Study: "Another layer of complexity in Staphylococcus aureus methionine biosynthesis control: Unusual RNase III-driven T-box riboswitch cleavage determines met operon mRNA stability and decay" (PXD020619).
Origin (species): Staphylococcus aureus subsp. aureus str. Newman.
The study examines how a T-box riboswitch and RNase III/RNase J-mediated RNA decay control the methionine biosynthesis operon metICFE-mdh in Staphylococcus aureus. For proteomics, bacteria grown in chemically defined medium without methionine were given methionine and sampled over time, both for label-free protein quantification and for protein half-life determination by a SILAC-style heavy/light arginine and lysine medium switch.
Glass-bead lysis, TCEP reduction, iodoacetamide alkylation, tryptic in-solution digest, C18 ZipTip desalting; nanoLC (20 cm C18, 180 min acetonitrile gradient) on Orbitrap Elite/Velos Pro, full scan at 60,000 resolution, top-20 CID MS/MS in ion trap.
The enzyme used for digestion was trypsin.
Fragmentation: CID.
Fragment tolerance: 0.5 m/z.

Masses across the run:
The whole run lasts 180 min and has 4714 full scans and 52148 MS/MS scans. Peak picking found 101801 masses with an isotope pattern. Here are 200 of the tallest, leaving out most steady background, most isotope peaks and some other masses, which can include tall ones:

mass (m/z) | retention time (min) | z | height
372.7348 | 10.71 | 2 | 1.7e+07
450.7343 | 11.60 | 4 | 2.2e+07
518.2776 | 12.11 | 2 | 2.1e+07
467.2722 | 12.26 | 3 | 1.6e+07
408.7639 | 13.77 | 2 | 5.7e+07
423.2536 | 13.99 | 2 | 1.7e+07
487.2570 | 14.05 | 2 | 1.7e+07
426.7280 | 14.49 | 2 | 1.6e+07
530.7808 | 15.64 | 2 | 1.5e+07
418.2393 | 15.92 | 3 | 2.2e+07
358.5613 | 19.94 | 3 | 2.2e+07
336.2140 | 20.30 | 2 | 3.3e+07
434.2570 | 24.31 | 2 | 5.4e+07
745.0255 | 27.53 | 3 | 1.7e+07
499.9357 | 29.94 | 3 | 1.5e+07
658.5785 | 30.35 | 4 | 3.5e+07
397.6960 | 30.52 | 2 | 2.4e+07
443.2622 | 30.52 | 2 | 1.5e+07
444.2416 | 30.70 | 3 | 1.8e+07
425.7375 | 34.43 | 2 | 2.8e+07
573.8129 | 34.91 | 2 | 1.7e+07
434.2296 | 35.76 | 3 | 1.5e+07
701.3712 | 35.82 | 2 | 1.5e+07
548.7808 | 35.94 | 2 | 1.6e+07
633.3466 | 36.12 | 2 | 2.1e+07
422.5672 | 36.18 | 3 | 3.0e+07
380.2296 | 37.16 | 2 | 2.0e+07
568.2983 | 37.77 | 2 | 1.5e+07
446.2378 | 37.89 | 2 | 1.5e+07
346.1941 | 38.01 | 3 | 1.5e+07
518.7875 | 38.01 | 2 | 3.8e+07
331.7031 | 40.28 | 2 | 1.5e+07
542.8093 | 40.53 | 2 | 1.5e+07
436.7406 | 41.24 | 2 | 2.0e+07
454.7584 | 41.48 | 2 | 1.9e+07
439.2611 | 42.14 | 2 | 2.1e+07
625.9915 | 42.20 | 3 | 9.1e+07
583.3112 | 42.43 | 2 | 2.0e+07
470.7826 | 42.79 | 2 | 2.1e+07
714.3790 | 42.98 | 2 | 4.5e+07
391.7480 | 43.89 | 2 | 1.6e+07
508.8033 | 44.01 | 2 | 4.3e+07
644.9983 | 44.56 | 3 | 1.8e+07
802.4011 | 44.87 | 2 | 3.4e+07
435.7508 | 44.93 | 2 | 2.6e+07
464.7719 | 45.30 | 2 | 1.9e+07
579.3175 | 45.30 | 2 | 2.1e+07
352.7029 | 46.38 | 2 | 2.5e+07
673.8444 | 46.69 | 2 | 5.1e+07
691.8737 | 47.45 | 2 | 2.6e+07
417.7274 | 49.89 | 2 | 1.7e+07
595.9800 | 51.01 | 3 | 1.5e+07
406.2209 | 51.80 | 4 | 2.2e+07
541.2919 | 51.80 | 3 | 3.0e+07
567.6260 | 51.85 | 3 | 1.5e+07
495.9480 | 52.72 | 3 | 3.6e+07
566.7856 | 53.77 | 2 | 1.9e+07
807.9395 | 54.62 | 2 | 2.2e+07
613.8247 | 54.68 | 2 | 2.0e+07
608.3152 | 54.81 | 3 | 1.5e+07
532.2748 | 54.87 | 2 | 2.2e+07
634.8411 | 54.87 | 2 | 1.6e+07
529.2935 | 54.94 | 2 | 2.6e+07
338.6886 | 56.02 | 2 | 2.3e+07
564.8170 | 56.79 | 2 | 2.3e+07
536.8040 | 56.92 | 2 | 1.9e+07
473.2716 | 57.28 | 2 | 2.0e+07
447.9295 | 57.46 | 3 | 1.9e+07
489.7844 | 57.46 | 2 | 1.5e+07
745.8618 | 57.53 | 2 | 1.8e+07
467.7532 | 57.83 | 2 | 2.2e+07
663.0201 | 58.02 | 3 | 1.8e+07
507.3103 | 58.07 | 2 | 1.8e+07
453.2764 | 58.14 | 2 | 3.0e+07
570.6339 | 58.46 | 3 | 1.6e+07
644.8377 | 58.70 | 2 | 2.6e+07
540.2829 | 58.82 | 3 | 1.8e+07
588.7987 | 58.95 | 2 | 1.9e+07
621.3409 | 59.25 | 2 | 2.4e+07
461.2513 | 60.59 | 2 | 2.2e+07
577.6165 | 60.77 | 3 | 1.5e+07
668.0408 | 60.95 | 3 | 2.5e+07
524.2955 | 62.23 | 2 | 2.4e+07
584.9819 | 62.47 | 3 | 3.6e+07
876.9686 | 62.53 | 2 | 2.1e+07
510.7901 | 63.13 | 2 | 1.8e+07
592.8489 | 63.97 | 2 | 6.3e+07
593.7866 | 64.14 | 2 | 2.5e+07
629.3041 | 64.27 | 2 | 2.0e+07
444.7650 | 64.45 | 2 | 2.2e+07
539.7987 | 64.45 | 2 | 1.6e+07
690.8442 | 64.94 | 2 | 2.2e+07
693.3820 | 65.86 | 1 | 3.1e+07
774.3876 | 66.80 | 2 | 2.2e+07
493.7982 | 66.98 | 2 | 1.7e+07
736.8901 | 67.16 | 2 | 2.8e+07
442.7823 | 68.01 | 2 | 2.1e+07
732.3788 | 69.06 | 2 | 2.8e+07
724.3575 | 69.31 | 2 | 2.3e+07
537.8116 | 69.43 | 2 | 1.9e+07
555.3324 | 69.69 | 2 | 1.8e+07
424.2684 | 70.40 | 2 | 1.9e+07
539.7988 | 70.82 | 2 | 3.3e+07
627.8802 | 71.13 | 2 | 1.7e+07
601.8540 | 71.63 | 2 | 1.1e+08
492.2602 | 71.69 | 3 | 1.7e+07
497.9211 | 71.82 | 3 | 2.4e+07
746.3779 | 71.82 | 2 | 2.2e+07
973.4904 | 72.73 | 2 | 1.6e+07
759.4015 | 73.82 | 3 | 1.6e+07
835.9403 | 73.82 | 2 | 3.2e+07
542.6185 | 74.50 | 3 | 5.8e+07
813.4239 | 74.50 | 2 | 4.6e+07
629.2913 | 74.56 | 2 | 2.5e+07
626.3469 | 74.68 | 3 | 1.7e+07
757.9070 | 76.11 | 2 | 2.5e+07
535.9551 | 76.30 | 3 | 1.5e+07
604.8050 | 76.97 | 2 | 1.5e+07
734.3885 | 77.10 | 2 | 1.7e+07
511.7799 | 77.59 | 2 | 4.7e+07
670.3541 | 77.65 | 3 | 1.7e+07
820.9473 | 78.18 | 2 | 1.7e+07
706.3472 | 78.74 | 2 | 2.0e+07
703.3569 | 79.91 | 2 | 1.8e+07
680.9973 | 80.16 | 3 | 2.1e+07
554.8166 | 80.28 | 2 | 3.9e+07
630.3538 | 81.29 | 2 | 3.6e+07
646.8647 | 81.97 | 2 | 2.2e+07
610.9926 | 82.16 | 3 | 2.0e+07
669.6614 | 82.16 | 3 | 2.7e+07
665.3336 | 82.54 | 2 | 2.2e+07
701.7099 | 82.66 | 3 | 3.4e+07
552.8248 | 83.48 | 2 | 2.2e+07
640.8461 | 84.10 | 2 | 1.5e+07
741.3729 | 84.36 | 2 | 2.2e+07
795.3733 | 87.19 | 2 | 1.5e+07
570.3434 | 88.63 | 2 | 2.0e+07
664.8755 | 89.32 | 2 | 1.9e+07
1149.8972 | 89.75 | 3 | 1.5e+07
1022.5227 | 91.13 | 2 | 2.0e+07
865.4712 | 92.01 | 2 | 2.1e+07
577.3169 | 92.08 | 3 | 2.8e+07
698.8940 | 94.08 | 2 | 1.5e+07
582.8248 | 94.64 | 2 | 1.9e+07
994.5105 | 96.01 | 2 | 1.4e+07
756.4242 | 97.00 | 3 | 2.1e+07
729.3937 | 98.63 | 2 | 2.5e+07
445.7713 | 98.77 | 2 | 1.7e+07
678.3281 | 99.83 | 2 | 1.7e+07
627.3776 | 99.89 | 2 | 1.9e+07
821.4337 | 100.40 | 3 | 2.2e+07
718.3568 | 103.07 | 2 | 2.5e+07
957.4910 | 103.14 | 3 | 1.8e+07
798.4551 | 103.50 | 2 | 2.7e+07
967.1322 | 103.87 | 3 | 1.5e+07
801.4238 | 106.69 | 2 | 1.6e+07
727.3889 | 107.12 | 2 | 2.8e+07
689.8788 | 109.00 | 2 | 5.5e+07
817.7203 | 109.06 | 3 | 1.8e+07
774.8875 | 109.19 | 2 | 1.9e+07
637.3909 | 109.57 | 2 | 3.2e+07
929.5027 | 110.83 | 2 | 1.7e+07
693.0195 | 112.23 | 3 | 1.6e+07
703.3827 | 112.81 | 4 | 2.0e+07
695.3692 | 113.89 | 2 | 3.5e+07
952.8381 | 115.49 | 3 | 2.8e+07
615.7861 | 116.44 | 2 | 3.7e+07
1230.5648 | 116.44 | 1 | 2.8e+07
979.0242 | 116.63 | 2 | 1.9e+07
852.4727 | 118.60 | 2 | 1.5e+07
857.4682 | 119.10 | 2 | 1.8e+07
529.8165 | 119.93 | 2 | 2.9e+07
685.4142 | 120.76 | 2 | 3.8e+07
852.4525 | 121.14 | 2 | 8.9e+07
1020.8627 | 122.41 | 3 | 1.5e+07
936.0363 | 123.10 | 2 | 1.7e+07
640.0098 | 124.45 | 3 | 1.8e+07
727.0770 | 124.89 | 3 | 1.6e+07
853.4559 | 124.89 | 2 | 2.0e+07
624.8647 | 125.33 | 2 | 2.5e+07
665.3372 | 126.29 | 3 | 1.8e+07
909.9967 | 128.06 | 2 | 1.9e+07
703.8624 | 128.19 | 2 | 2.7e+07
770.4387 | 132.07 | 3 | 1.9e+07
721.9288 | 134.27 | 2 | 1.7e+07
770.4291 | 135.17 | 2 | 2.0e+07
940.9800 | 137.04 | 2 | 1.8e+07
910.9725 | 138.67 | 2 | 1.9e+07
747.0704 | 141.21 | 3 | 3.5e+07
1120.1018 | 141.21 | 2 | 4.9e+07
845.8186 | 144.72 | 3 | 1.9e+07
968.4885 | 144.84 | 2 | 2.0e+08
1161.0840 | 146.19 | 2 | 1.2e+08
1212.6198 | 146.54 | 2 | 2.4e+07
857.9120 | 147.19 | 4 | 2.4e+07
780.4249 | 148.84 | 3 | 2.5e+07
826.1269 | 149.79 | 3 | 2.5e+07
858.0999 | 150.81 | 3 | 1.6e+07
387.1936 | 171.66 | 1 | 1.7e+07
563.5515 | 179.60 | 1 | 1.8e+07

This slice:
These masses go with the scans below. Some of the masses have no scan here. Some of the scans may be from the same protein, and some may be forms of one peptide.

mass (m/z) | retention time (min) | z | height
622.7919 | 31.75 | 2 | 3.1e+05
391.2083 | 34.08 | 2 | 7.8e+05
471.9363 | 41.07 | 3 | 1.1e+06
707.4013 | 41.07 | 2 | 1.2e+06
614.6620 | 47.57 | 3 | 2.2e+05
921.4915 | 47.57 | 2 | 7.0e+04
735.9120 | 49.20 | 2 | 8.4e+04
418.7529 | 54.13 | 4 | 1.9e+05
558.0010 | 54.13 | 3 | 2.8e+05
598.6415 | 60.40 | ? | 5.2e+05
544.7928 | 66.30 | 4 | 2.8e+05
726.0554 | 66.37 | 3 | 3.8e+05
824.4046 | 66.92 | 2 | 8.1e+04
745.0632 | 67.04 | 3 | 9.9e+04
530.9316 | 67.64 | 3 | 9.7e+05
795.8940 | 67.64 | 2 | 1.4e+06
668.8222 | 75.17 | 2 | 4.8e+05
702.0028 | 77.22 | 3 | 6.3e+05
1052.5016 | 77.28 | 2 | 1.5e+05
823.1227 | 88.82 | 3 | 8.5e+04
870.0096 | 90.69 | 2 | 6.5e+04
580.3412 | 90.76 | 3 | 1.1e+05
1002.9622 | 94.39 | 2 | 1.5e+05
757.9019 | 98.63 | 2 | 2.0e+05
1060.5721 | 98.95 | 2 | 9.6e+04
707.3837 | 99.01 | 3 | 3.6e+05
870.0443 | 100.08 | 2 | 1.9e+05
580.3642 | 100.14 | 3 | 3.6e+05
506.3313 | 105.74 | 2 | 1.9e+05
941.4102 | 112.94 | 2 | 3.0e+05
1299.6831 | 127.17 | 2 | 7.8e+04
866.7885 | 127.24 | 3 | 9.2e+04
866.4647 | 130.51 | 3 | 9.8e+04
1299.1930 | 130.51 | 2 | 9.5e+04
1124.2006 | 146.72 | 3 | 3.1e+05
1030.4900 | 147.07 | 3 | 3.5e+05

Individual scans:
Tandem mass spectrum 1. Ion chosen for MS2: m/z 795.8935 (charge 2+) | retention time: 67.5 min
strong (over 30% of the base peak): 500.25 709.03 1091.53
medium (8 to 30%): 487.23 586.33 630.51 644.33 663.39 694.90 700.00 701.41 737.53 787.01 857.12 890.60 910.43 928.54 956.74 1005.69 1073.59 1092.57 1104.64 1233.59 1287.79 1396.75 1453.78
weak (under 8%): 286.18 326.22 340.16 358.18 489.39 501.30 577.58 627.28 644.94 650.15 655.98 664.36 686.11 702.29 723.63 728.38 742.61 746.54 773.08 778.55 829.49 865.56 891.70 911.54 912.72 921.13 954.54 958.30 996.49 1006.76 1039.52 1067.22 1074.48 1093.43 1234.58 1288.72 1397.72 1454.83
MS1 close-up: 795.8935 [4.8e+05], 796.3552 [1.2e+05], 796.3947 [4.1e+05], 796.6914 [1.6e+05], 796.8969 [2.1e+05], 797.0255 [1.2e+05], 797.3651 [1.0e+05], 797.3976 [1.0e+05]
Peak identities: 500.25 [y5] | 663.39 [y6] | 890.60 [y8] | 1005.69 [y9] | 1104.64 [y10] | 1233.59 [y11] | 1396.75 [y12] | 1453.78 [y13] | 358.18 [b3] | 487.23 [b4] | 586.33 [b5] | 701.41 [b6] | 829.49 [b7] | 928.54 [b8] | 1091.53 [b9] | 1287.79 [b11] | 644.33 [b11(2+)] | 709.03 [b12(2+)] | 737.53 [b13(2+)] | 286.18 [y3-H2O] | 340.16 [b3-H2O] | 910.43 [b8-H2O] | 1073.59 [b9-H2O] | 700.00 [b12-H2O(2+)] | 787.01 [parent-H2O(2+)] | 501.30 [y5 13C] | 664.36 [y6 13C] | 702.29 [b6 13C] | 891.70 [y8 13C] | 1006.76 [y9 13C] | 1092.57 [b9 13C] | 1234.58 [y11 13C] | 1288.72 [b11 13C] | 1397.72 [y12 13C] | 1454.83 [y13 13C]
Plausible peptides:
1) HGYEVDKVYPVEGV | confident, 99%

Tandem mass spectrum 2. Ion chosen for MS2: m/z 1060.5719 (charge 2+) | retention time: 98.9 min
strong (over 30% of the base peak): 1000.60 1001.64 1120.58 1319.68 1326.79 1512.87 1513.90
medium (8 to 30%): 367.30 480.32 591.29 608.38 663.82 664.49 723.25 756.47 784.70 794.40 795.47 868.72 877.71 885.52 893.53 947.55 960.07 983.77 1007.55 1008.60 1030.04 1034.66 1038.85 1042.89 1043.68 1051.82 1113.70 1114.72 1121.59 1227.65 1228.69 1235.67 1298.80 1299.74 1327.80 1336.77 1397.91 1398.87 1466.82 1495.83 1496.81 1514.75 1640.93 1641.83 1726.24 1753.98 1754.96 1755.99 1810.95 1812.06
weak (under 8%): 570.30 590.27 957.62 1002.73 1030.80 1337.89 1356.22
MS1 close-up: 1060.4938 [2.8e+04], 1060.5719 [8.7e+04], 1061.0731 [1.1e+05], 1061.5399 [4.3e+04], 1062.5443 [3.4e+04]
Peak identities: 367.30 [y3] | 480.32 [y4] | 608.38 [y5] | 794.40 [y7] | 893.53 [y8] | 1007.55 [y9] | 1120.58 [y10] | 1235.67 [y11] | 1336.77 [y12] | 570.30 [b6] | 885.52 [b9] | 1000.60 [b10] | 1113.70 [b11] | 1227.65 [b12] | 1326.79 [b13] | 1397.91 [b14] | 1512.87 [b15] | 1640.93 [b16] | 1753.98 [b17] | 877.71 [b17(2+)] | 1810.95 [b18] | 590.27 [y5-H2O] | 591.29 [y5-NH3] | 1319.68 [y12-NH3] | 1495.83 [b15-NH3] | 756.47 [a8] | 1298.80 [a13] | 1051.82 [parent-H2O(2+)] | 795.47 [y7 13C] | 1001.64 [b10 13C] | 1114.72 [b11 13C] | 1121.59 [y10 13C] | 1228.69 [b12 13C] | 1327.80 [b13 13C] | 1337.89 [y12 13C] | 1398.87 [b14 13C] | 1496.81 [b15-NH3 13C] | 1513.90 [b15 13C] | 1641.83 [b16 13C] | 1754.96 [b17 13C] | 1812.06 [b18 13C]
Plausible peptides:
1) RGISGVTLTDINVADQLGYK | confident, 99%

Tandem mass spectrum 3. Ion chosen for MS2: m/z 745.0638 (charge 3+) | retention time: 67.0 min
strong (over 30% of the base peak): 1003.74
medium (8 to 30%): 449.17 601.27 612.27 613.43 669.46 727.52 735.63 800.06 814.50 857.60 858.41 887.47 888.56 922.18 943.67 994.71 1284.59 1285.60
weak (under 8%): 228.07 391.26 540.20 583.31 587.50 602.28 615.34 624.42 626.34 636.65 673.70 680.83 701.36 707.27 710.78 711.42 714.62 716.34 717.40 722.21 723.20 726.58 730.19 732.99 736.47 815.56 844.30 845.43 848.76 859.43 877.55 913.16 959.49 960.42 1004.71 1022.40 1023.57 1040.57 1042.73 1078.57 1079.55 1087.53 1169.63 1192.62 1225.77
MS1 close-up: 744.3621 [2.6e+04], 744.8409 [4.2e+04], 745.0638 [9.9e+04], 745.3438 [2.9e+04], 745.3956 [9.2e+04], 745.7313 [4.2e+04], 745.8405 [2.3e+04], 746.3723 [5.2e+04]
Peak identities: none made
Plausible peptides: no peptide assigned

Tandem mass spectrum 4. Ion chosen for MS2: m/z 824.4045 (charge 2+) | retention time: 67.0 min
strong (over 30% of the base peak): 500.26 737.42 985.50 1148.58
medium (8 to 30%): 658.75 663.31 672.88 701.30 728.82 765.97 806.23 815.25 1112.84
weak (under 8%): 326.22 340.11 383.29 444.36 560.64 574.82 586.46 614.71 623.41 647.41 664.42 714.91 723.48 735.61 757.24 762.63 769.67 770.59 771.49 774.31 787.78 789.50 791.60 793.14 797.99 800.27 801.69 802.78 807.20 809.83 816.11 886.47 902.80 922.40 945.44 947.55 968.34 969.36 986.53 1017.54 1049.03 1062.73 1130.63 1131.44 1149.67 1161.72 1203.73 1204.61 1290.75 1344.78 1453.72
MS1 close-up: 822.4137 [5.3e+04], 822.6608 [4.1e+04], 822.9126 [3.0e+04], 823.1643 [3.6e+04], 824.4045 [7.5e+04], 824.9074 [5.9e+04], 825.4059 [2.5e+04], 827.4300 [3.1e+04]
Compared with scan 1, this peptide measures about 57.02 Da heavier. Recurring here: that scan's b6, y5 and y6. Moved by the same mass, divided by the ion's charge: that scan's b7 to 886.47, b8 to 985.50, b9 to 1148.58, b11 to 1344.78, b11(2+) to 672.88.
Peak identities: 500.26 [y5] | 663.31 [y6] | 947.55 [y8] | 1161.72 [y10] | 1290.75 [y11] | 1453.72 [y12] | 701.30 [b6] | 886.47 [b7] | 985.50 [b8] | 1148.58 [b9] | 1344.78 [b11] | 672.88 [b11(2+)] | 737.42 [b12(2+)] | 765.97 [b13(2+)] | 340.11 [b3-H2O] | 1130.63 [b9-H2O] | 728.82 [b12-NH3(2+) or b12-H2O(2+)] | 815.25 [parent-H2O(2+)] | 664.42 [y6 13C] | 986.53 [b8 13C] | 1149.67 [b9 13C]
Plausible peptides:
1) HGYEVDK[+57.0215]VYPVEGV | fairly confident, 90%

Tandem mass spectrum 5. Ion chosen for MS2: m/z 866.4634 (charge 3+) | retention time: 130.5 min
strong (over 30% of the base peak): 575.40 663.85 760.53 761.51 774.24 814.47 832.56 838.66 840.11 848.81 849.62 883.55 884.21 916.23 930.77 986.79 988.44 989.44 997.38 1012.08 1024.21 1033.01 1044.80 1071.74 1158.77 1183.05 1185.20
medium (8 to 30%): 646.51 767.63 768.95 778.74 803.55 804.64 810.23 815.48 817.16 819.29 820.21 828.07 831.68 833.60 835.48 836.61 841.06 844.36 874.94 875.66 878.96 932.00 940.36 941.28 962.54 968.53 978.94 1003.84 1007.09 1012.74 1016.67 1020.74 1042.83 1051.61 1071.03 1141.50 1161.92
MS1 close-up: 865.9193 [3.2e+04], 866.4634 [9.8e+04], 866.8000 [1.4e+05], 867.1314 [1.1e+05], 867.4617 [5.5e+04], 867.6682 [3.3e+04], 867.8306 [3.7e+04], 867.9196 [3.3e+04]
Peak identities: 575.40 [y5] | 646.51 [y6] | 760.53 [y7] | 930.77 [y9] | 1044.80 [y10] | 1158.77 [y11] | 778.74 [y15(2+)] | 883.55 [y17(2+)] | 940.36 [y18(2+)] | 997.38 [y20(2+)] | 1033.01 [y21(2+)] | 832.56 [b9] | 1042.83 [b11] | 663.85 [b14(2+)] | 1012.08 [b21(2+)] | 1183.05 [b24(2+)] | 761.51 [y7 13C] | 833.60 [b9 13C]
Plausible peptides:
1) FEASVAGGIPIVNAINNGLNANNISK | confident, 99%

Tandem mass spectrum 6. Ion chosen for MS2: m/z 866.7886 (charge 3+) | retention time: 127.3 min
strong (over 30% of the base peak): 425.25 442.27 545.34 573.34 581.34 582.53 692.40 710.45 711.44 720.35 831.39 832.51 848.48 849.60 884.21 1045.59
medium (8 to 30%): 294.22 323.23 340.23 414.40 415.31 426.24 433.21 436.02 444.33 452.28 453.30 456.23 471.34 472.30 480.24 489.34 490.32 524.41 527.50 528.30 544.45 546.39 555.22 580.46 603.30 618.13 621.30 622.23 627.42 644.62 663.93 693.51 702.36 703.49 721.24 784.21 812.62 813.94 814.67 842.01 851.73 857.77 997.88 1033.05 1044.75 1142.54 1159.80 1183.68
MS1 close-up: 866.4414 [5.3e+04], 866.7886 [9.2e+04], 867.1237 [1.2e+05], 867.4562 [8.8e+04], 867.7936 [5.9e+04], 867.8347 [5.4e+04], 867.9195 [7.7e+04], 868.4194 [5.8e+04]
Peak identities: 1045.59 [y10] | 580.46 [y11(2+)] | 884.21 [y17(2+)] | 997.88 [y20(2+)] | 1033.05 [y21(2+)] | 832.51 [b9] | 720.35 [b15(2+)] | 444.33 [y4-NH3] | 1142.54 [y11-NH3]
Plausible peptides:
1) FEASVAGGIPIVNAINN[+0.9840]GLNANNISK | doubtful, 35%
2) FEASVAGGIPIVNAINNGLN[+0.9840]ANNISK | doubtful, 10%
3) FEASVAGGIPIVNAINNGLNAN[+0.9840]NISK | doubtful, 5%
4) FEASVAGGIPIVNAINNGLNANN[+0.9840]ISK | doubtful, 5%
5) anything else | tentative, 45%
Positional isomers that this scan does not fully resolve.

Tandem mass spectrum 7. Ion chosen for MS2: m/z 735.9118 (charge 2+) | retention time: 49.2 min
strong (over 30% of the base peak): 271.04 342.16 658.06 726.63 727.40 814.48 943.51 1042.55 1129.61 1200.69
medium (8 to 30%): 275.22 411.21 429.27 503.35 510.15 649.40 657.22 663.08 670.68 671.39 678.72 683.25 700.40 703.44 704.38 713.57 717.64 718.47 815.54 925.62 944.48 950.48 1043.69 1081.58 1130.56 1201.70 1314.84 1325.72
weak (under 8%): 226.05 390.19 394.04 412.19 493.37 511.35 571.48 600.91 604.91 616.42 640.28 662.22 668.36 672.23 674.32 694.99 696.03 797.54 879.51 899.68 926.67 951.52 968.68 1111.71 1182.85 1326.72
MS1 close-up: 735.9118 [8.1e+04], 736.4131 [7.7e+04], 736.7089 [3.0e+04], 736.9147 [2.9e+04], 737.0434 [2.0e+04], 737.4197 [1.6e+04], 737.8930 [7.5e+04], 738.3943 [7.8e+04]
Peak identities: 275.22 [y2] | 390.19 [y3] | 503.35 [y4] | 616.42 [y5] | 814.48 [y7] | 943.51 [y8] | 1042.55 [y9] | 1129.61 [y10] | 1200.69 [y11] | 600.91 [y11(2+)] | 1314.84 [y12] | 658.06 [y12(2+)] | 271.04 [b2] | 342.16 [b3] | 429.27 [b4] | 657.22 [b6] | 968.68 [b9] | 1081.58 [b10] | 663.08 [b12(2+)] | 700.40 [y6-NH3] | 797.54 [y7-NH3] | 925.62 [y8-H2O] | 1111.71 [y10-H2O] | 411.21 [b4-H2O] | 510.15 [b5-H2O] | 640.28 [b6-NH3] | 950.48 [b9-H2O] | 726.63 [parent-H2O(2+)] | 815.54 [y7 13C] | 926.67 [y8-H2O 13C] | 944.48 [y8 13C] | 1043.69 [y9 13C] | 1130.56 [y10 13C] | 1201.70 [y11 13C]
Plausible peptides:
1) [+57.0215]-VNASVEPTLIDKK | fairly confident, 85%
2) anything else | doubtful, 15%

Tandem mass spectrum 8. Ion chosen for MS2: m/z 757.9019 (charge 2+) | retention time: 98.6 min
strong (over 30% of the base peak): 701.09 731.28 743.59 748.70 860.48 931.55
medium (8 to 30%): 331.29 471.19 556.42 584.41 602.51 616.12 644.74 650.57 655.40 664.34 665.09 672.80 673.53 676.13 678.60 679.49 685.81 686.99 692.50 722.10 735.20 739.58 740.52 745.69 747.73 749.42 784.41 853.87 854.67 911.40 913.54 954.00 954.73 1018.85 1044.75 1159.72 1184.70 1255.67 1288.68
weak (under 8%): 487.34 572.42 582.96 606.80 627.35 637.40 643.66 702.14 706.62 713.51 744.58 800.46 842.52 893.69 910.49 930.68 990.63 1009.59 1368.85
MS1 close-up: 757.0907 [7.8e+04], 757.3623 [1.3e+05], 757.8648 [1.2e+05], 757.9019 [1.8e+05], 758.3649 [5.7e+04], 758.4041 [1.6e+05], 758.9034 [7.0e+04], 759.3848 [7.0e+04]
Peak identities: 331.29 [y3] | 487.34 [y5] | 602.51 [y6] | 731.28 [y7] | 860.48 [y8] | 931.55 [y9] | 1044.75 [y10] | 1159.72 [y11] | 1288.68 [y12] | 471.19 [b4] | 584.41 [b5] | 655.40 [b6] | 784.41 [b7] | 913.54 [b8] | 1184.70 [b11] | 1255.67 [b12] | 1368.85 [b13] | 713.51 [y7-H2O] | 842.52 [y8-H2O] | 637.40 [b6-H2O] | 556.42 [a5] | 627.35 [a6] | 748.70 [parent-H2O(2+)]
Plausible peptides:
1) LLEDLAEEN[+0.9840]GVALK | confident, 98%

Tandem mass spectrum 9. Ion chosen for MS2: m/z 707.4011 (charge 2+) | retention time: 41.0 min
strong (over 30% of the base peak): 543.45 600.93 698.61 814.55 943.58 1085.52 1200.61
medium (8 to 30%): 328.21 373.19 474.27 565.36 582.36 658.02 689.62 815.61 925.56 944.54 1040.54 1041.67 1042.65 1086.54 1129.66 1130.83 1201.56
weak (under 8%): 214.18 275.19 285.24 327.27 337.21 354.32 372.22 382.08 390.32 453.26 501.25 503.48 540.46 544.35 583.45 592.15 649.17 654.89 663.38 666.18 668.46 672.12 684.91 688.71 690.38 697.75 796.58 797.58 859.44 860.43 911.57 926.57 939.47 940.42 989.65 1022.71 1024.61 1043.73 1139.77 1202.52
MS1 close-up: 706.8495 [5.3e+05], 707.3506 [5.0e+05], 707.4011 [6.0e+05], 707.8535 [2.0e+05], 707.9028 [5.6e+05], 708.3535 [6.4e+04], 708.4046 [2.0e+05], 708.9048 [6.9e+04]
Against scan 7, this peptide measures about 57.02 Da lighter. Shared peaks include scan 7's y4, y7, y8, y9, y10, y11, y11(2+) and y12(2+). Moved by the same mass: scan 7's b2 to 214.18, b3 to 285.24, b9 to 911.57.
Peak identities: 275.19 [y2] | 390.32 [y3] | 503.48 [y4] | 814.55 [y7] | 943.58 [y8] | 1042.65 [y9] | 1129.66 [y10] | 565.36 [y10(2+)] | 1200.61 [y11] | 600.93 [y11(2+)] | 658.02 [y12(2+)] | 214.18 [b2] | 285.24 [b3] | 911.57 [b9] | 373.19 [y3-NH3] | 796.58 [y7-H2O] | 797.58 [y7-NH3] | 925.56 [y8-H2O] | 354.32 [b4-H2O] | 453.26 [b5-H2O] | 582.36 [b6-H2O] | 698.61 [parent-H2O(2+)] | 815.61 [y7 13C] | 944.54 [y8 13C] | 1043.73 [y9 13C] | 1130.83 [y10 13C] | 1201.56 [y11 13C]
Plausible peptides:
1) VNASVEPTLIDKK | confident, 99%

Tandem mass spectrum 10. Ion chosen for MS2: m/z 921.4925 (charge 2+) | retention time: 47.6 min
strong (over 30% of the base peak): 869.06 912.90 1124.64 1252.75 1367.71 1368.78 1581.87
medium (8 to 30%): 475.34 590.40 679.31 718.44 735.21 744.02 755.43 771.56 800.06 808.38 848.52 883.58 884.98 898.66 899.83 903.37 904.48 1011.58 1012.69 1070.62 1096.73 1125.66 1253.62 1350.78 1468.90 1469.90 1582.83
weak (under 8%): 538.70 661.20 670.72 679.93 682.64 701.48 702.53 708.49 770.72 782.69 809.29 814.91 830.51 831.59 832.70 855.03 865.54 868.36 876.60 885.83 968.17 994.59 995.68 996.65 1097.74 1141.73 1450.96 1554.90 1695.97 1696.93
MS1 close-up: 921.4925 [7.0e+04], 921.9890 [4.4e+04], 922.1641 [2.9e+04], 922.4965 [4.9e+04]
Peak identities: 475.34 [y4] | 590.40 [y5] | 718.44 [y6] | 831.59 [y7] | 679.31 [y11(2+)] | 744.02 [y12(2+)] | 808.38 [y13(2+)] | 755.43 [b6] | 883.58 [b7] | 1011.58 [b8] | 1124.64 [b9] | 1252.75 [b10] | 1367.71 [b11] | 1468.90 [b12] | 1581.87 [b13] | 1695.97 [b14] | 848.52 [b14(2+)] | 701.48 [y6-NH3] | 1070.62 [y9-NH3] | 865.54 [b7-H2O] | 994.59 [b8-NH3] | 1350.78 [b11-NH3] | 735.21 [b12(2+) or y12-H2O(2+)] | 912.90 [parent-H2O(2+)] | 832.70 [y7 13C] | 1012.69 [b8 13C] | 1125.66 [b9 13C] | 1253.62 [b10 13C] | 1368.78 [b11 13C] | 1582.83 [b13 13C] | 1696.93 [b14 13C]
Plausible peptides:
1) IIEENRQQIQDTLNK | confident, 99%

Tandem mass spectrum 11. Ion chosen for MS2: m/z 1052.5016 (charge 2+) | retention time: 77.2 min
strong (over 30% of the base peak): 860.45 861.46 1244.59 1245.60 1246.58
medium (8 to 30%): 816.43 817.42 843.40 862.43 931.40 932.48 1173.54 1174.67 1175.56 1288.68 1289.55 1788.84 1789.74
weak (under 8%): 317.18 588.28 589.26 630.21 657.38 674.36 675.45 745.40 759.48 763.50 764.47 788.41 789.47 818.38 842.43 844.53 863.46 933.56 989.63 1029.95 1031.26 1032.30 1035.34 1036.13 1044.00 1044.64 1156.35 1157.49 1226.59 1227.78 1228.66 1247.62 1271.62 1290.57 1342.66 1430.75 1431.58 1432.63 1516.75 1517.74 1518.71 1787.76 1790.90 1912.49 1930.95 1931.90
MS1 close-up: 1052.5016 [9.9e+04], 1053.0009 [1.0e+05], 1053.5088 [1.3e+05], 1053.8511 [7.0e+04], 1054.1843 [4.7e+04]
Peak identities: 317.18 [y3] | 588.28 [y6] | 816.43 [y8] | 931.40 [y9] | 1244.59 [y12] | 1430.75 [y14] | 674.36 [b6] | 745.40 [b7] | 860.45 [b8] | 1173.54 [b11] | 1288.68 [b12] | 1516.75 [b14] | 1787.76 [b17] | 1226.59 [y12-H2O] | 657.38 [b6-NH3] | 842.43 [b8-H2O] | 843.40 [b8-NH3] | 1271.62 [b12-NH3] | 844.53 [b8-NH3 13C]
Plausible peptides:
1) RLGFAEADPTDDVEGVDAAR | fairly confident, 90%

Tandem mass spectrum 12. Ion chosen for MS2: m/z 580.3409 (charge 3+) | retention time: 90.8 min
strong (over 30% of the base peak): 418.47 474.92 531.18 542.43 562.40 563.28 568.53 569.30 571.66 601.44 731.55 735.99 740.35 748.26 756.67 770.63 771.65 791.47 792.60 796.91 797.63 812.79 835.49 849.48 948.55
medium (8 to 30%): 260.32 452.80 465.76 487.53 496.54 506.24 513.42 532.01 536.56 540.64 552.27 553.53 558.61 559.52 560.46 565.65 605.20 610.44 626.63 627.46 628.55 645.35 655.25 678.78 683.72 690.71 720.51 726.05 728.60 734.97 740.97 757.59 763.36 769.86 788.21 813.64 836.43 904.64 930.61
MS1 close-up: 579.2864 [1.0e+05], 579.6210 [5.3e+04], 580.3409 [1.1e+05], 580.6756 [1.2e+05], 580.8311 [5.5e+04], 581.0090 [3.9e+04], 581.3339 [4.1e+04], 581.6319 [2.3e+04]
Peak identities: 260.32 [y2] | 601.44 [y5] | 835.49 [y7] | 418.47 [y7(2+)] | 948.55 [y8] | 474.92 [y8(2+)] | 756.67 [y13(2+)] | 791.47 [b7] | 904.64 [b8] | 452.80 [b8(2+)] | 496.54 [b9(2+)] | 740.35 [b13(2+)] | 796.91 [b14(2+)] | 610.44 [b6-H2O] | 513.42 [a5] | 792.60 [b7 13C] | 836.43 [y7 13C]
Plausible peptides:
1) KVVITSYLSFNQVIK | confident, 99%

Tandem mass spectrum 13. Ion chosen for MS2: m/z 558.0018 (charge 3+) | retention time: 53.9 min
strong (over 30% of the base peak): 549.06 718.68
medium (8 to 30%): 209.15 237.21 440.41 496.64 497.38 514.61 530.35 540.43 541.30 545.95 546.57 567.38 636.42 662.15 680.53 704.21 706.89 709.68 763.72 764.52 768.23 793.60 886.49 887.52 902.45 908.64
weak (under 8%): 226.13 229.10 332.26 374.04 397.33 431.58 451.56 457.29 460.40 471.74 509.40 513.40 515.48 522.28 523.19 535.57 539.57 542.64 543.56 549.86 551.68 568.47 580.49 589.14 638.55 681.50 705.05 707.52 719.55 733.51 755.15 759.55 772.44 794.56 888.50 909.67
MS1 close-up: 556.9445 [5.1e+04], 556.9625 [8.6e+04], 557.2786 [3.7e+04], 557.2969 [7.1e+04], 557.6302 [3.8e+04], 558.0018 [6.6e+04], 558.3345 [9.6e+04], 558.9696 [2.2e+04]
Peak identities: 567.38 [y5] | 680.53 [y6] | 793.60 [y7] | 908.64 [y8] | 662.15 [y12(2+)] | 718.68 [y13(2+)] | 768.23 [y14(2+)] | 237.21 [b2] | 522.28 [b5] | 636.42 [b6] | 440.41 [b8(2+)] | 638.55 [b12(2+)] | 706.89 [b13(2+)] | 763.72 [b14(2+)] | 709.68 [y13-H2O(2+)] | 332.26 [b3-H2O] | 209.15 [a2] | 568.47 [y5 13C] | 681.50 [y6 13C] | 794.56 [y7 13C] | 909.67 [y8 13C]
Plausible peptides:
1) HVITANKDLLAVHLK | confident, 99%

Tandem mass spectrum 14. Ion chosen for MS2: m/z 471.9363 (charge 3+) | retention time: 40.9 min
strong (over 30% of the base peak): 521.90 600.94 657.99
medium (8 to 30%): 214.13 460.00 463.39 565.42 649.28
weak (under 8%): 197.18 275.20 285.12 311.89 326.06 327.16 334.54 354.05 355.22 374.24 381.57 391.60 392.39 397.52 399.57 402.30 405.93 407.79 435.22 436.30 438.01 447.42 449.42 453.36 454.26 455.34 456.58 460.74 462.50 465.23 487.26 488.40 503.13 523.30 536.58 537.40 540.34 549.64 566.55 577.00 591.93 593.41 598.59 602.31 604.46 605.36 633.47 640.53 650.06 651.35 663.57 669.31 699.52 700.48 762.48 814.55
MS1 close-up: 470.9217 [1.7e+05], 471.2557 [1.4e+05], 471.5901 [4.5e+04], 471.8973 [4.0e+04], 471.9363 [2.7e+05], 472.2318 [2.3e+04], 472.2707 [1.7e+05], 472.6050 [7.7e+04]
Same neutral mass as scan 9, in a different charge state and at about the same time. Shared peaks include scan 9's b2, b3, y2, y7, y10(2+), y11(2+) and y12(2+).
Peak identities: 275.20 [y2] | 814.55 [y7] | 407.79 [y7(2+)] | 521.90 [y9(2+)] | 565.42 [y10(2+)] | 600.94 [y11(2+)] | 657.99 [y12(2+)] | 214.13 [b2] | 285.12 [b3] | 463.39 [y8-H2O(2+)] | 197.18 [b2-NH3] | 355.22 [b4-NH3] | 454.26 [b5-NH3] | 649.28 [y12-H2O(2+) or y12-NH3(2+)]
Plausible peptides:
1) VNASVEPTLIDKK | confident, 99%

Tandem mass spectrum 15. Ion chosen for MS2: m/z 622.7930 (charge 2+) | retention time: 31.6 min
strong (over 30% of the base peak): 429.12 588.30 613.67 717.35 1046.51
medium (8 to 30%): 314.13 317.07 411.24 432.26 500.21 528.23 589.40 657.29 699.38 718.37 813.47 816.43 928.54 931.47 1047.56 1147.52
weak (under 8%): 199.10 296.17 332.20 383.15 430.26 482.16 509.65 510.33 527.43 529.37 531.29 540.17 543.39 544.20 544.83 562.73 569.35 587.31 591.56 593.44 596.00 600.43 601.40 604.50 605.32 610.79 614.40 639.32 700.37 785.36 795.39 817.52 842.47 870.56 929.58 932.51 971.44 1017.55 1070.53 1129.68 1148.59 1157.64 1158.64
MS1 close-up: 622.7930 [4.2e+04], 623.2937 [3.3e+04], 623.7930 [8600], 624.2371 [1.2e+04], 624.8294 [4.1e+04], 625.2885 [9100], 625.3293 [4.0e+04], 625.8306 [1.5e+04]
Compared with scan 11, this peptide measures about 859.42 Da lighter. Recurring here: scan 11's y3, y6, y8 and y9. Moved by the same mass: that scan's b11 to 314.13 (b3 here), b12 to 429.12 (b4 here), b14 to 657.29 (b6 here), b17 to 928.54 (b9 here).
Peak identities: 317.07 [y3] | 432.26 [y4] | 531.29 [y5] | 588.30 [y6] | 717.35 [y7] | 816.43 [y8] | 931.47 [y9] | 1046.51 [y10] | 1147.52 [y11] | 199.10 [b2] | 314.13 [b3] | 429.12 [b4] | 528.23 [b5] | 657.29 [b6] | 813.47 [b8] | 928.54 [b9] | 1070.53 [b11] | 699.38 [y7-H2O] | 296.17 [b3-H2O] | 411.24 [b4-H2O] | 510.33 [b5-H2O] | 639.32 [b6-H2O] | 795.39 [b8-H2O] | 500.21 [a5] | 785.36 [a8] | 971.44 [a10] | 613.67 [parent-H2O(2+)] | 430.26 [b4 13C] | 529.37 [b5 13C] | 589.40 [y6 13C] | 718.37 [y7 13C] | 817.52 [y8 13C] | 929.58 [b9 13C] | 932.51 [y9 13C] | 1047.56 [y10 13C] | 1148.59 [y11 13C]
Plausible peptides:
1) PTDDVEGVDAAR | confident, 99%

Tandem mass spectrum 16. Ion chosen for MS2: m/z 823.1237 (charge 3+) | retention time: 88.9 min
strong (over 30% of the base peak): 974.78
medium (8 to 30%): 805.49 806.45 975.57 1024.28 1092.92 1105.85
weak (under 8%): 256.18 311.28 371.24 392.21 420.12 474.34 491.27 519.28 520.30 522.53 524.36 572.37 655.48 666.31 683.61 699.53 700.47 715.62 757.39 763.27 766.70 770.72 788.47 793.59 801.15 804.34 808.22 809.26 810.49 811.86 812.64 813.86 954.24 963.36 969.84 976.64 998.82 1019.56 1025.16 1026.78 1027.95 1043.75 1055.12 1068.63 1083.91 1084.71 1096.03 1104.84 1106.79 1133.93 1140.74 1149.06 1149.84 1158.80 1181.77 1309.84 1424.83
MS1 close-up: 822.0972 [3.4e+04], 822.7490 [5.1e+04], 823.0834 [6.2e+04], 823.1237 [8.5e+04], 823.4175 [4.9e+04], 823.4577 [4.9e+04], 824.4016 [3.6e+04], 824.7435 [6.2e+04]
Peak identities: 715.62 [y6] | 1158.80 [y10] | 1027.95 [y17(2+)] | 1092.92 [y18(2+)] | 1181.77 [b9] | 1309.84 [b10] | 655.48 [b10(2+)] | 763.27 [b12(2+)] | 998.82 [b16(2+)] | 1055.12 [b17(2+)] | 1104.84 [b18(2+)]
Plausible peptides:
1) [+57.0215]-IIEENRQQIQDTLNKDIVIK | fairly confident, 85%
2) anything else | doubtful, 15%

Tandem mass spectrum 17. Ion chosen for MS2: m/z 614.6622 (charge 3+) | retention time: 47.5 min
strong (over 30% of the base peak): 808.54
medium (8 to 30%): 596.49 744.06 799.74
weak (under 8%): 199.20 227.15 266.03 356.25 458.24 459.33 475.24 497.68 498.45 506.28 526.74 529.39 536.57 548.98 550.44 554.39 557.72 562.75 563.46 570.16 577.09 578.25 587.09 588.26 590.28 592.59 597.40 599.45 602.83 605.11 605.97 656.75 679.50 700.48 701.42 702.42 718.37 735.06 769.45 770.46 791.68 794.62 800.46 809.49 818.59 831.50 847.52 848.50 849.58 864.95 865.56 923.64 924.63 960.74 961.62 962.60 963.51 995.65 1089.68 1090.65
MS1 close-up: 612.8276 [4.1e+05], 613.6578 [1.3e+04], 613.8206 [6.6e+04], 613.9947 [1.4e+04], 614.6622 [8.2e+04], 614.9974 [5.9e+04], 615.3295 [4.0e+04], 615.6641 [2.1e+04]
Same neutral mass as scan 10, at another charge and at about the same time. Recurring here: scan 10's b14(2+), y5, y6, y7, y11(2+), y12(2+) and y13(2+).
Peak identities: 590.28 [y5] | 718.37 [y6] | 831.50 [y7] | 679.50 [y11(2+)] | 744.06 [y12(2+)] | 808.54 [y13(2+)] | 864.95 [y14(2+)] | 227.15 [b2] | 506.28 [b8(2+)] | 562.75 [b9(2+)] | 848.50 [b14(2+)] | 458.24 [y4-NH3] | 701.42 [y6-NH3] | 199.20 [a2] | 799.74 [y13-H2O(2+) or y13-NH3(2+)] | 702.42 [y6-NH3 13C]
Plausible peptides:
1) IIEENRQQIQDTLNK | confident, 99%

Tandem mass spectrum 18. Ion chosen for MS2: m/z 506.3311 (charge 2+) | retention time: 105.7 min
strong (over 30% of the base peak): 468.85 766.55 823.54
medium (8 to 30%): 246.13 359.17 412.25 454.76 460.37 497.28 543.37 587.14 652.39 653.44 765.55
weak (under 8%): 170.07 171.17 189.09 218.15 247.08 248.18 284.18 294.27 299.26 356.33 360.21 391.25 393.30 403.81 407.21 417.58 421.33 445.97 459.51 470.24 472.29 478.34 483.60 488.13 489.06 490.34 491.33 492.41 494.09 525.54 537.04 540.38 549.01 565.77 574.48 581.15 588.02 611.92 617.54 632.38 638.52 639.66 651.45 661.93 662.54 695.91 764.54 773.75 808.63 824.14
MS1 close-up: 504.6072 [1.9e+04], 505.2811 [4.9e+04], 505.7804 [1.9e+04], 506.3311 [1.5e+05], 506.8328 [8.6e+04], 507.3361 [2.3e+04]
Peak identities: 189.09 [y2] | 246.13 [y3] | 359.17 [y4] | 472.29 [y5] | 543.37 [y6] | 356.33 [b3] | 540.38 [b5] | 653.44 [b6] | 766.55 [b7] | 823.54 [b8] | 412.25 [b8(2+)] | 468.85 [b9(2+)] | 171.17 [y2-H2O] | 497.28 [parent-H2O(2+)] | 360.21 [y4 13C]
Plausible peptides:
1) KLNIALLGLG | confident, 99%

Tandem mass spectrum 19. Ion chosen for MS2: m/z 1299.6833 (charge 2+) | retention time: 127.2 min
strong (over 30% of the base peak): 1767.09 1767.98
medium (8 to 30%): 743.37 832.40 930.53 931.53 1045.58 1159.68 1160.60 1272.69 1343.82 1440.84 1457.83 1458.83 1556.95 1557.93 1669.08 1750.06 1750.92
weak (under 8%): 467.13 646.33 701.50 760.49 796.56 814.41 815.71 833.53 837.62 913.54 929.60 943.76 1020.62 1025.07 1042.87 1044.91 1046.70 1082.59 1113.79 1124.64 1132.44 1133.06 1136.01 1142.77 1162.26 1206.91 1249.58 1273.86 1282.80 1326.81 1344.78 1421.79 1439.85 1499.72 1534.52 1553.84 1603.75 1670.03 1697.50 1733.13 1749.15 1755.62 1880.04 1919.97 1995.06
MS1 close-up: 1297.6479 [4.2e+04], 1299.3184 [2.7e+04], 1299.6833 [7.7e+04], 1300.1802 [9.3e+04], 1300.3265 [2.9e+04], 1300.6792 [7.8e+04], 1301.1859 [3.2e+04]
Against scan 5, the neutral mass is about 0.98 Da heavier. Shared peaks include that scan's b9, b11, y6, y7 and y9.
Peak identities: 646.33 [y6] | 760.49 [y7] | 930.53 [y9] | 1045.58 [y10] | 1159.68 [y11] | 1272.69 [y12] | 1343.82 [y13] | 1457.83 [y14] | 1556.95 [y15] | 1767.09 [y17] | 1880.04 [y18] | 1082.59 [y22(2+)] | 832.40 [b9] | 929.60 [b10] | 1042.87 [b11] | 1553.84 [b16] | 1669.08 [b17] | 743.37 [y7-NH3] | 913.54 [y9-NH3] | 1142.77 [y11-NH3] | 1440.84 [y14-NH3] | 1749.15 [y17-H2O] | 1750.06 [y17-NH3] | 1919.97 [y19-NH3] | 701.50 [b8-H2O] | 814.41 [b9-H2O] | 1421.79 [b15-H2O] | 1113.79 [a12] | 833.53 [b9 13C] | 931.53 [y9 13C] | 1046.70 [y10 13C] | 1160.60 [y11 13C] | 1273.86 [y12 13C] | 1344.78 [y13 13C] | 1458.83 [y14 13C] | 1557.93 [y15 13C] | 1750.92 [y17-NH3 13C] | 1767.98 [y17 13C]
Plausible peptides:
1) FEASVAGGIPIVNAINN[+0.9840]GLNANNISK | fairly confident, 95%

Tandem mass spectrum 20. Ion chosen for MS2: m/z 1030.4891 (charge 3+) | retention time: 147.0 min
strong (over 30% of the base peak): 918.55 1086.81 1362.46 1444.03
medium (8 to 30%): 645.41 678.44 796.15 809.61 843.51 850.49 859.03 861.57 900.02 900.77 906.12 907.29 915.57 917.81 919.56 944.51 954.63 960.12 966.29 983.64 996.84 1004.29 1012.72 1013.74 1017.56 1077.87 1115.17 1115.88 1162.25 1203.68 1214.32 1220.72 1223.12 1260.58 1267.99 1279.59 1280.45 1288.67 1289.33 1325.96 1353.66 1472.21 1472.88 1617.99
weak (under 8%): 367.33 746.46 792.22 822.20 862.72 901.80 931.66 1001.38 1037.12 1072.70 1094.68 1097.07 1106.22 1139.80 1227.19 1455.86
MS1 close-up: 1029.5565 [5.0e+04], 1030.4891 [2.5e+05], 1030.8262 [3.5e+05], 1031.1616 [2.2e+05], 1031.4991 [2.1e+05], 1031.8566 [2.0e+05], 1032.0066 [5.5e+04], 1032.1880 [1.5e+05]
Peak identities: 367.33 [y3] | 645.41 [y5] | 746.46 [y6] | 861.57 [y7] | 918.55 [y8] | 1017.56 [y9] | 1203.68 [y11] | 1260.58 [y12] | 1472.88 [y14] | 1617.99 [b14] | 859.03 [b15(2+)] | 915.57 [b16(2+)] | 1037.12 [b19(2+)] | 1086.81 [b20(2+)] | 1115.17 [b21(2+)] | 1223.12 [b23(2+)] | 1288.67 [b24(2+)] | 1362.46 [b25(2+)] | 1444.03 [b26(2+)] | 1472.21 [b27(2+)] | 843.51 [y7-H2O] | 1455.86 [y14-NH3] | 1162.25 [y21-H2O(2+)] | 1077.87 [b20-H2O(2+)] | 1106.22 [b21-H2O(2+)] | 1214.32 [b23-H2O(2+)] | 809.61 [b14(2+) or y15-H2O(2+)] | 862.72 [y7 13C] | 919.56 [y8 13C]
Plausible peptides:
1) HQLAAVEDEYNAIYVIGDAVGDTMFYGK | confident, 99%

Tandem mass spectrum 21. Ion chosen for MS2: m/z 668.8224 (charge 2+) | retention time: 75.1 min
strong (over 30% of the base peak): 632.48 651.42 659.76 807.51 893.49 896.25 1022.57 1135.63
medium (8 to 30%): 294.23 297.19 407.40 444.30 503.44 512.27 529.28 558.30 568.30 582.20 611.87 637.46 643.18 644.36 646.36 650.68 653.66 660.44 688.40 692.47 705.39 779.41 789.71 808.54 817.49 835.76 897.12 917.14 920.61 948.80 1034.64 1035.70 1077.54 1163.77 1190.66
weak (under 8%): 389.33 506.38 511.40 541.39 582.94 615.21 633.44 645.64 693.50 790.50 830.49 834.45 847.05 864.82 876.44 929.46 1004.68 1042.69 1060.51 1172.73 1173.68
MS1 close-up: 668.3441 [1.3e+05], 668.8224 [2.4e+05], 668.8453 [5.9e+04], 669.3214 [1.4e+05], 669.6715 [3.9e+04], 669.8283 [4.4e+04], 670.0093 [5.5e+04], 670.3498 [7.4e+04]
Peak identities: 389.33 [y3] | 503.44 [y4] | 632.48 [y5] | 779.41 [y6] | 893.49 [y7] | 1022.57 [y8] | 1135.63 [y9] | 568.30 [y9(2+)] | 611.87 [y10(2+)] | 444.30 [b4] | 558.30 [b5] | 705.39 [b6] | 834.45 [b7] | 1077.54 [b9] | 1190.66 [b10] | 876.44 [y7-NH3] | 1004.68 [y8-H2O] | 297.19 [b3-H2O] | 541.39 [b5-NH3] | 688.40 [b6-NH3] | 817.49 [b7-NH3] | 1060.51 [b9-NH3] | 1172.73 [b10-H2O] | 1173.68 [b10-NH3] | 659.76 [parent-H2O(2+)] | 633.44 [y5 13C]
Plausible peptides:
1) [+57.0215]-GSIENFENELK | leaning, 65%
2) anything else | doubtful, 35%

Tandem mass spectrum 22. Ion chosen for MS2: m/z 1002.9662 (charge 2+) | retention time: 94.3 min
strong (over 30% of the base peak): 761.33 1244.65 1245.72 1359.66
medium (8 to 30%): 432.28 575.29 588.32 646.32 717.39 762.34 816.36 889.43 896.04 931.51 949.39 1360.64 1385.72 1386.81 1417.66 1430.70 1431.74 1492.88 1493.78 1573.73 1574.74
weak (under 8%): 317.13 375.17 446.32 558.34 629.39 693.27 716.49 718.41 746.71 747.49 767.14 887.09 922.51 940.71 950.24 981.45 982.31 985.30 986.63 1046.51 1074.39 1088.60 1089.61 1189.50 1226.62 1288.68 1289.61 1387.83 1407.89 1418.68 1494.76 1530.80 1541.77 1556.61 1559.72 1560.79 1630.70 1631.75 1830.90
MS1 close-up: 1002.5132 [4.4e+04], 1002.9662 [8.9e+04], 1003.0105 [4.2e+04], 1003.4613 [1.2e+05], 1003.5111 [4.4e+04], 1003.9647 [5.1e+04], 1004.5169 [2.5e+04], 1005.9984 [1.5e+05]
Compared with scan 11, this peptide measures about 99.07 Da lighter. Shared peaks include scan 11's y3, y6, y8, y9, y12 and y14. Moved by the same mass: scan 11's b6 to 575.29 (b5 here), b7 to 646.32 (b6 here), b8 to 761.33 (b7 here), b11 to 1074.39 (b10 here), b12 to 1189.50 (b11 here).
Peak identities: 317.13 [y3] | 432.28 [y4] | 588.32 [y6] | 717.39 [y7] | 816.36 [y8] | 931.51 [y9] | 1244.65 [y12] | 1359.66 [y13] | 1430.70 [y14] | 1559.72 [y15] | 1630.70 [y16] | 889.43 [y17(2+)] | 375.17 [b3] | 446.32 [b4] | 575.29 [b5] | 646.32 [b6] | 761.33 [b7] | 1074.39 [b10] | 1189.50 [b11] | 1288.68 [b12] | 1417.66 [b13] | 1573.73 [b15] | 1830.90 [b18] | 1226.62 [y12-H2O] | 1541.77 [y15-H2O] | 718.41 [y7 13C] | 762.34 [b7 13C] | 1245.72 [y12 13C] | 1289.61 [b12 13C] | 1360.64 [y13 13C] | 1418.68 [b13 13C] | 1431.74 [y14 13C] | 1560.79 [y15 13C] | 1574.74 [b15 13C] | 1631.75 [y16 13C]
Plausible peptides:
1) [+57.0215]-LGFAEADPTDDVEGVDAAR | leaning, 70%
2) anything else | doubtful, 30%

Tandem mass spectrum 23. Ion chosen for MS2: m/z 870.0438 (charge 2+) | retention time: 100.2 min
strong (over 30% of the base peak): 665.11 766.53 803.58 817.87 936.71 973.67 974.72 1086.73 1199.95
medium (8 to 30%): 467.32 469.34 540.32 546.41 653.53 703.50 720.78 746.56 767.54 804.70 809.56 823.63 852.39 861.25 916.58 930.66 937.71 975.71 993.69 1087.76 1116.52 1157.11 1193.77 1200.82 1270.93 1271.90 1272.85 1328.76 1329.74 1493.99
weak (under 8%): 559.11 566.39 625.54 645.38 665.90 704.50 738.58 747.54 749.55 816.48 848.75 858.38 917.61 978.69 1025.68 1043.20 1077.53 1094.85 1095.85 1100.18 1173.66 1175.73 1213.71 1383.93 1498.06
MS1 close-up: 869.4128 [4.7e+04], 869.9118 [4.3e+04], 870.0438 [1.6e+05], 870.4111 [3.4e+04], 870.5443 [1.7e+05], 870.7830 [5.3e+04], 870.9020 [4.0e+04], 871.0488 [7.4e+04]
Against scan 18, the neutral mass is about 727.43 Da heavier. Shared peaks include that scan's b5, b6, b7 and b8. Moved by the same mass: that scan's y2 to 916.58 (y10 here), y3 to 973.67 (y11 here), y4 to 1086.73 (y12 here), y5 to 1199.95 (y13 here), y6 to 1270.93 (y14 here).
Peak identities: 546.41 [y6] | 645.38 [y7] | 746.56 [y8] | 803.58 [y9] | 916.58 [y10] | 973.67 [y11] | 1086.73 [y12] | 1199.95 [y13] | 1270.93 [y14] | 1383.93 [y15] | 1498.06 [y16] | 469.34 [b4] | 540.32 [b5] | 653.53 [b6] | 766.53 [b7] | 823.63 [b8] | 936.71 [b9] | 993.69 [b10] | 1094.85 [b11] | 1193.77 [b12] | 1493.99 [b16] | 1175.73 [b12-H2O] | 625.54 [a6] | 738.58 [a7] | 861.25 [parent-H2O(2+)] | 747.54 [y8 13C] | 767.54 [b7 13C] | 804.70 [y9 13C] | 917.61 [y10 13C] | 937.71 [b9 13C] | 974.72 [y11 13C] | 1087.76 [y12 13C] | 1200.82 [y13 13C] | 1271.90 [y14 13C]
Plausible peptides:
1) KLNIALLGLGTVGSGVVK | confident, 99%

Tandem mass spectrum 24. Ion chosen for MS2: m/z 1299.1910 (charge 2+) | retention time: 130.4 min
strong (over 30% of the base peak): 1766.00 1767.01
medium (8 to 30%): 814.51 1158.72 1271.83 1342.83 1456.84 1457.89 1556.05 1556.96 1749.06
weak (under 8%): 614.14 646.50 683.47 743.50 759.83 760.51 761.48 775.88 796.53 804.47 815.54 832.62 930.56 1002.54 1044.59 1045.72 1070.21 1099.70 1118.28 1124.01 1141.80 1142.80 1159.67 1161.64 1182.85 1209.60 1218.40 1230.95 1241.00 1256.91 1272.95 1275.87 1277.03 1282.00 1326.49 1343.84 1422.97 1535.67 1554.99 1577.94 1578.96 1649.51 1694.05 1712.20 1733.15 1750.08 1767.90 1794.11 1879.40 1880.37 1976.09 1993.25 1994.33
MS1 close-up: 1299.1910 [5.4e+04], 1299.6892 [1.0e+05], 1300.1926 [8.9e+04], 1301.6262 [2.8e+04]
The same neutral mass as scan 5, in a different charge state and at about the same time. Recurring here: scan 5's b9, y6, y7, y9, y10 and y11.
Peak identities: 646.50 [y6] | 760.51 [y7] | 930.56 [y9] | 1044.59 [y10] | 1158.72 [y11] | 1271.83 [y12] | 1342.83 [y13] | 1456.84 [y14] | 1556.05 [y15] | 1766.00 [y17] | 1993.25 [y20] | 832.62 [b9] | 743.50 [y7-NH3] | 1749.06 [y17-NH3] | 1976.09 [y20-NH3] | 814.51 [b9-H2O] | 1422.97 [b15-NH3] | 804.47 [a9] | 761.48 [y7 13C] | 815.54 [b9-H2O 13C] | 1045.72 [y10 13C] | 1159.67 [y11 13C] | 1272.95 [y12 13C] | 1343.84 [y13 13C] | 1457.89 [y14 13C] | 1556.96 [y15 13C] | 1750.08 [y17-NH3 13C] | 1767.01 [y17 13C]
Plausible peptides:
1) FEASVAGGIPIVNAINNGLNANNISK | fairly confident, 90%

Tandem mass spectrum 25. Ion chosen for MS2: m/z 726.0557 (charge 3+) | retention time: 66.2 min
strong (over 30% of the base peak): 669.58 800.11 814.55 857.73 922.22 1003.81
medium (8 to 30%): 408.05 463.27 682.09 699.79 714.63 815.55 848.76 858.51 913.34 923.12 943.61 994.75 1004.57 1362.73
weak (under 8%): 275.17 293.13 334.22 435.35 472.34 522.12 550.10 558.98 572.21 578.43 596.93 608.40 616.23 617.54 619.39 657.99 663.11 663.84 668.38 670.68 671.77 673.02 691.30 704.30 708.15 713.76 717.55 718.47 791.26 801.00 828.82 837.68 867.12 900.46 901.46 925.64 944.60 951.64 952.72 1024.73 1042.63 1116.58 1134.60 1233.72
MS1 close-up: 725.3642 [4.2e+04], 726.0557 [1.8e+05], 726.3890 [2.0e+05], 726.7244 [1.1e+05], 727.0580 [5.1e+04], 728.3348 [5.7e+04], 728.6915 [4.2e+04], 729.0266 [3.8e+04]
Against scan 7, the neutral mass is about 705.34 Da heavier. The peaks in common include that scan's y2, y7, y8, y9 and y12(2+). Shifted by that mass: scan 7's b4 to 1134.60 (b11 here), b6 to 1362.73 (b13 here).
Peak identities: 275.17 [y2] | 717.55 [y6] | 814.55 [y7] | 408.05 [y7(2+)] | 943.61 [y8] | 1042.63 [y9] | 657.99 [y12(2+)] | 800.11 [y15(2+)] | 857.73 [y16(2+)] | 922.22 [y17(2+)] | 1003.81 [y18(2+)] | 669.58 [y18(3+)] | 334.22 [b3] | 463.27 [b4] | 578.43 [b5] | 1134.60 [b11] | 1233.72 [b12] | 617.54 [b12(2+)] | 1362.73 [b13] | 682.09 [b13(2+)] | 837.68 [b16(2+)] | 951.64 [b18(2+)] | 925.64 [y8-H2O] | 1024.73 [y9-H2O] | 848.76 [y16-H2O(2+)] | 994.75 [y18-H2O(2+)] | 1116.58 [b11-H2O] | 815.55 [y7 13C] | 944.60 [y8 13C]
Plausible peptides:
1) GIYEN[+0.9840]GKVNASVEPTLIDKK | fairly confident, 95%

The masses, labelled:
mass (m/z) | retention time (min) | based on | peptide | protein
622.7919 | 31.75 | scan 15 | PTDDVEGVDAAR | metL
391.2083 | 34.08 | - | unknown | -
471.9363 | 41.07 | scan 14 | VNASVEPTLIDKK | metL
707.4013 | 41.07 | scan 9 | VNASVEPTLIDKK | metL
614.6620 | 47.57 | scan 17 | IIEENRQQIQDTLNK | metL
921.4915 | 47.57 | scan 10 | IIEENRQQIQDTLNK | metL
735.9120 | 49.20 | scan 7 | [+57.0215]-VNASVEPTLIDKK | metL
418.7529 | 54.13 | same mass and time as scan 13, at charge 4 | HVITANKDLLAVHLK | metL
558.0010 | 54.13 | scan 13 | HVITANKDLLAVHLK | metL
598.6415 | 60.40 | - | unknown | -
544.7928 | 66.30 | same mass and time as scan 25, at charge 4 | GIYEN[+0.9840]GKVNASVEPTLIDKK | metL
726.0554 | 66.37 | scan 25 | GIYEN[+0.9840]GKVNASVEPTLIDKK | metL
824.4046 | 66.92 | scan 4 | HGYEVDK[+57.0215]VYPVEGV | metL
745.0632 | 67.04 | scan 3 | unknown | -
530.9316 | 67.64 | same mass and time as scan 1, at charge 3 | HGYEVDKVYPVEGV | metL
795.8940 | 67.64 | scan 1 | HGYEVDKVYPVEGV | metL
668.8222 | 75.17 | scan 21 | [+57.0215]-GSIENFENELK (uncertain) | metL, if the peptide is right
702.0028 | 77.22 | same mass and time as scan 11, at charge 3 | RLGFAEADPTDDVEGVDAAR | metL
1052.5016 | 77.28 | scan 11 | RLGFAEADPTDDVEGVDAAR | metL
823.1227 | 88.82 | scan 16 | [+57.0215]-IIEENRQQIQDTLNKDIVIK | metL
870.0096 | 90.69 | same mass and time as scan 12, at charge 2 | KVVITSYLSFNQVIK | metL
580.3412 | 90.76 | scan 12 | KVVITSYLSFNQVIK | metL
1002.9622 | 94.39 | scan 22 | [+57.0215]-LGFAEADPTDDVEGVDAAR (uncertain) | metL, if the peptide is right
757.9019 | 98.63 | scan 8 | LLEDLAEEN[+0.9840]GVALK | metL
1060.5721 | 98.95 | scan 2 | RGISGVTLTDINVADQLGYK | metL
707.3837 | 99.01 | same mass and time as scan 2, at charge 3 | RGISGVTLTDINVADQLGYK | metL
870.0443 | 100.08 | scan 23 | KLNIALLGLGTVGSGVVK | metL
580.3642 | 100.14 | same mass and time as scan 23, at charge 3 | KLNIALLGLGTVGSGVVK | metL
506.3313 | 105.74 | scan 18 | KLNIALLGLG | metL
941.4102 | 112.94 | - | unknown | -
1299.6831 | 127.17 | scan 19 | FEASVAGGIPIVNAINN[+0.9840]GLNANNISK | metL
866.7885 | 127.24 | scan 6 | FEASVAGGIPIVNAINN[+0.9840]GLNANNISK (only a guess) | metL, if the peptide is right
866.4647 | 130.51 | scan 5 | FEASVAGGIPIVNAINNGLNANNISK | metL
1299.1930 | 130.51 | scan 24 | FEASVAGGIPIVNAINNGLNANNISK | metL
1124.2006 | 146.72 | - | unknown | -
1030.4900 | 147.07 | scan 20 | HQLAAVEDEYNAIYVIGDAVGDTMFYGK | metL

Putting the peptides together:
- Scans 1, 2, 4, 5, 7, 8, 9, 10, 11, 12, 13, 14, 15, 16, 17, 18, 19, 20, 23, 24 and 25: 15 peptides of Homoserine dehydrogenase (metL, A0A0H3K8E1). These scans cover residues 3-40, 99-153, 185-219, 226-245, 252-299 and 413-426 of its 426 residues. Scans 6, 21 and 22 may belong here too.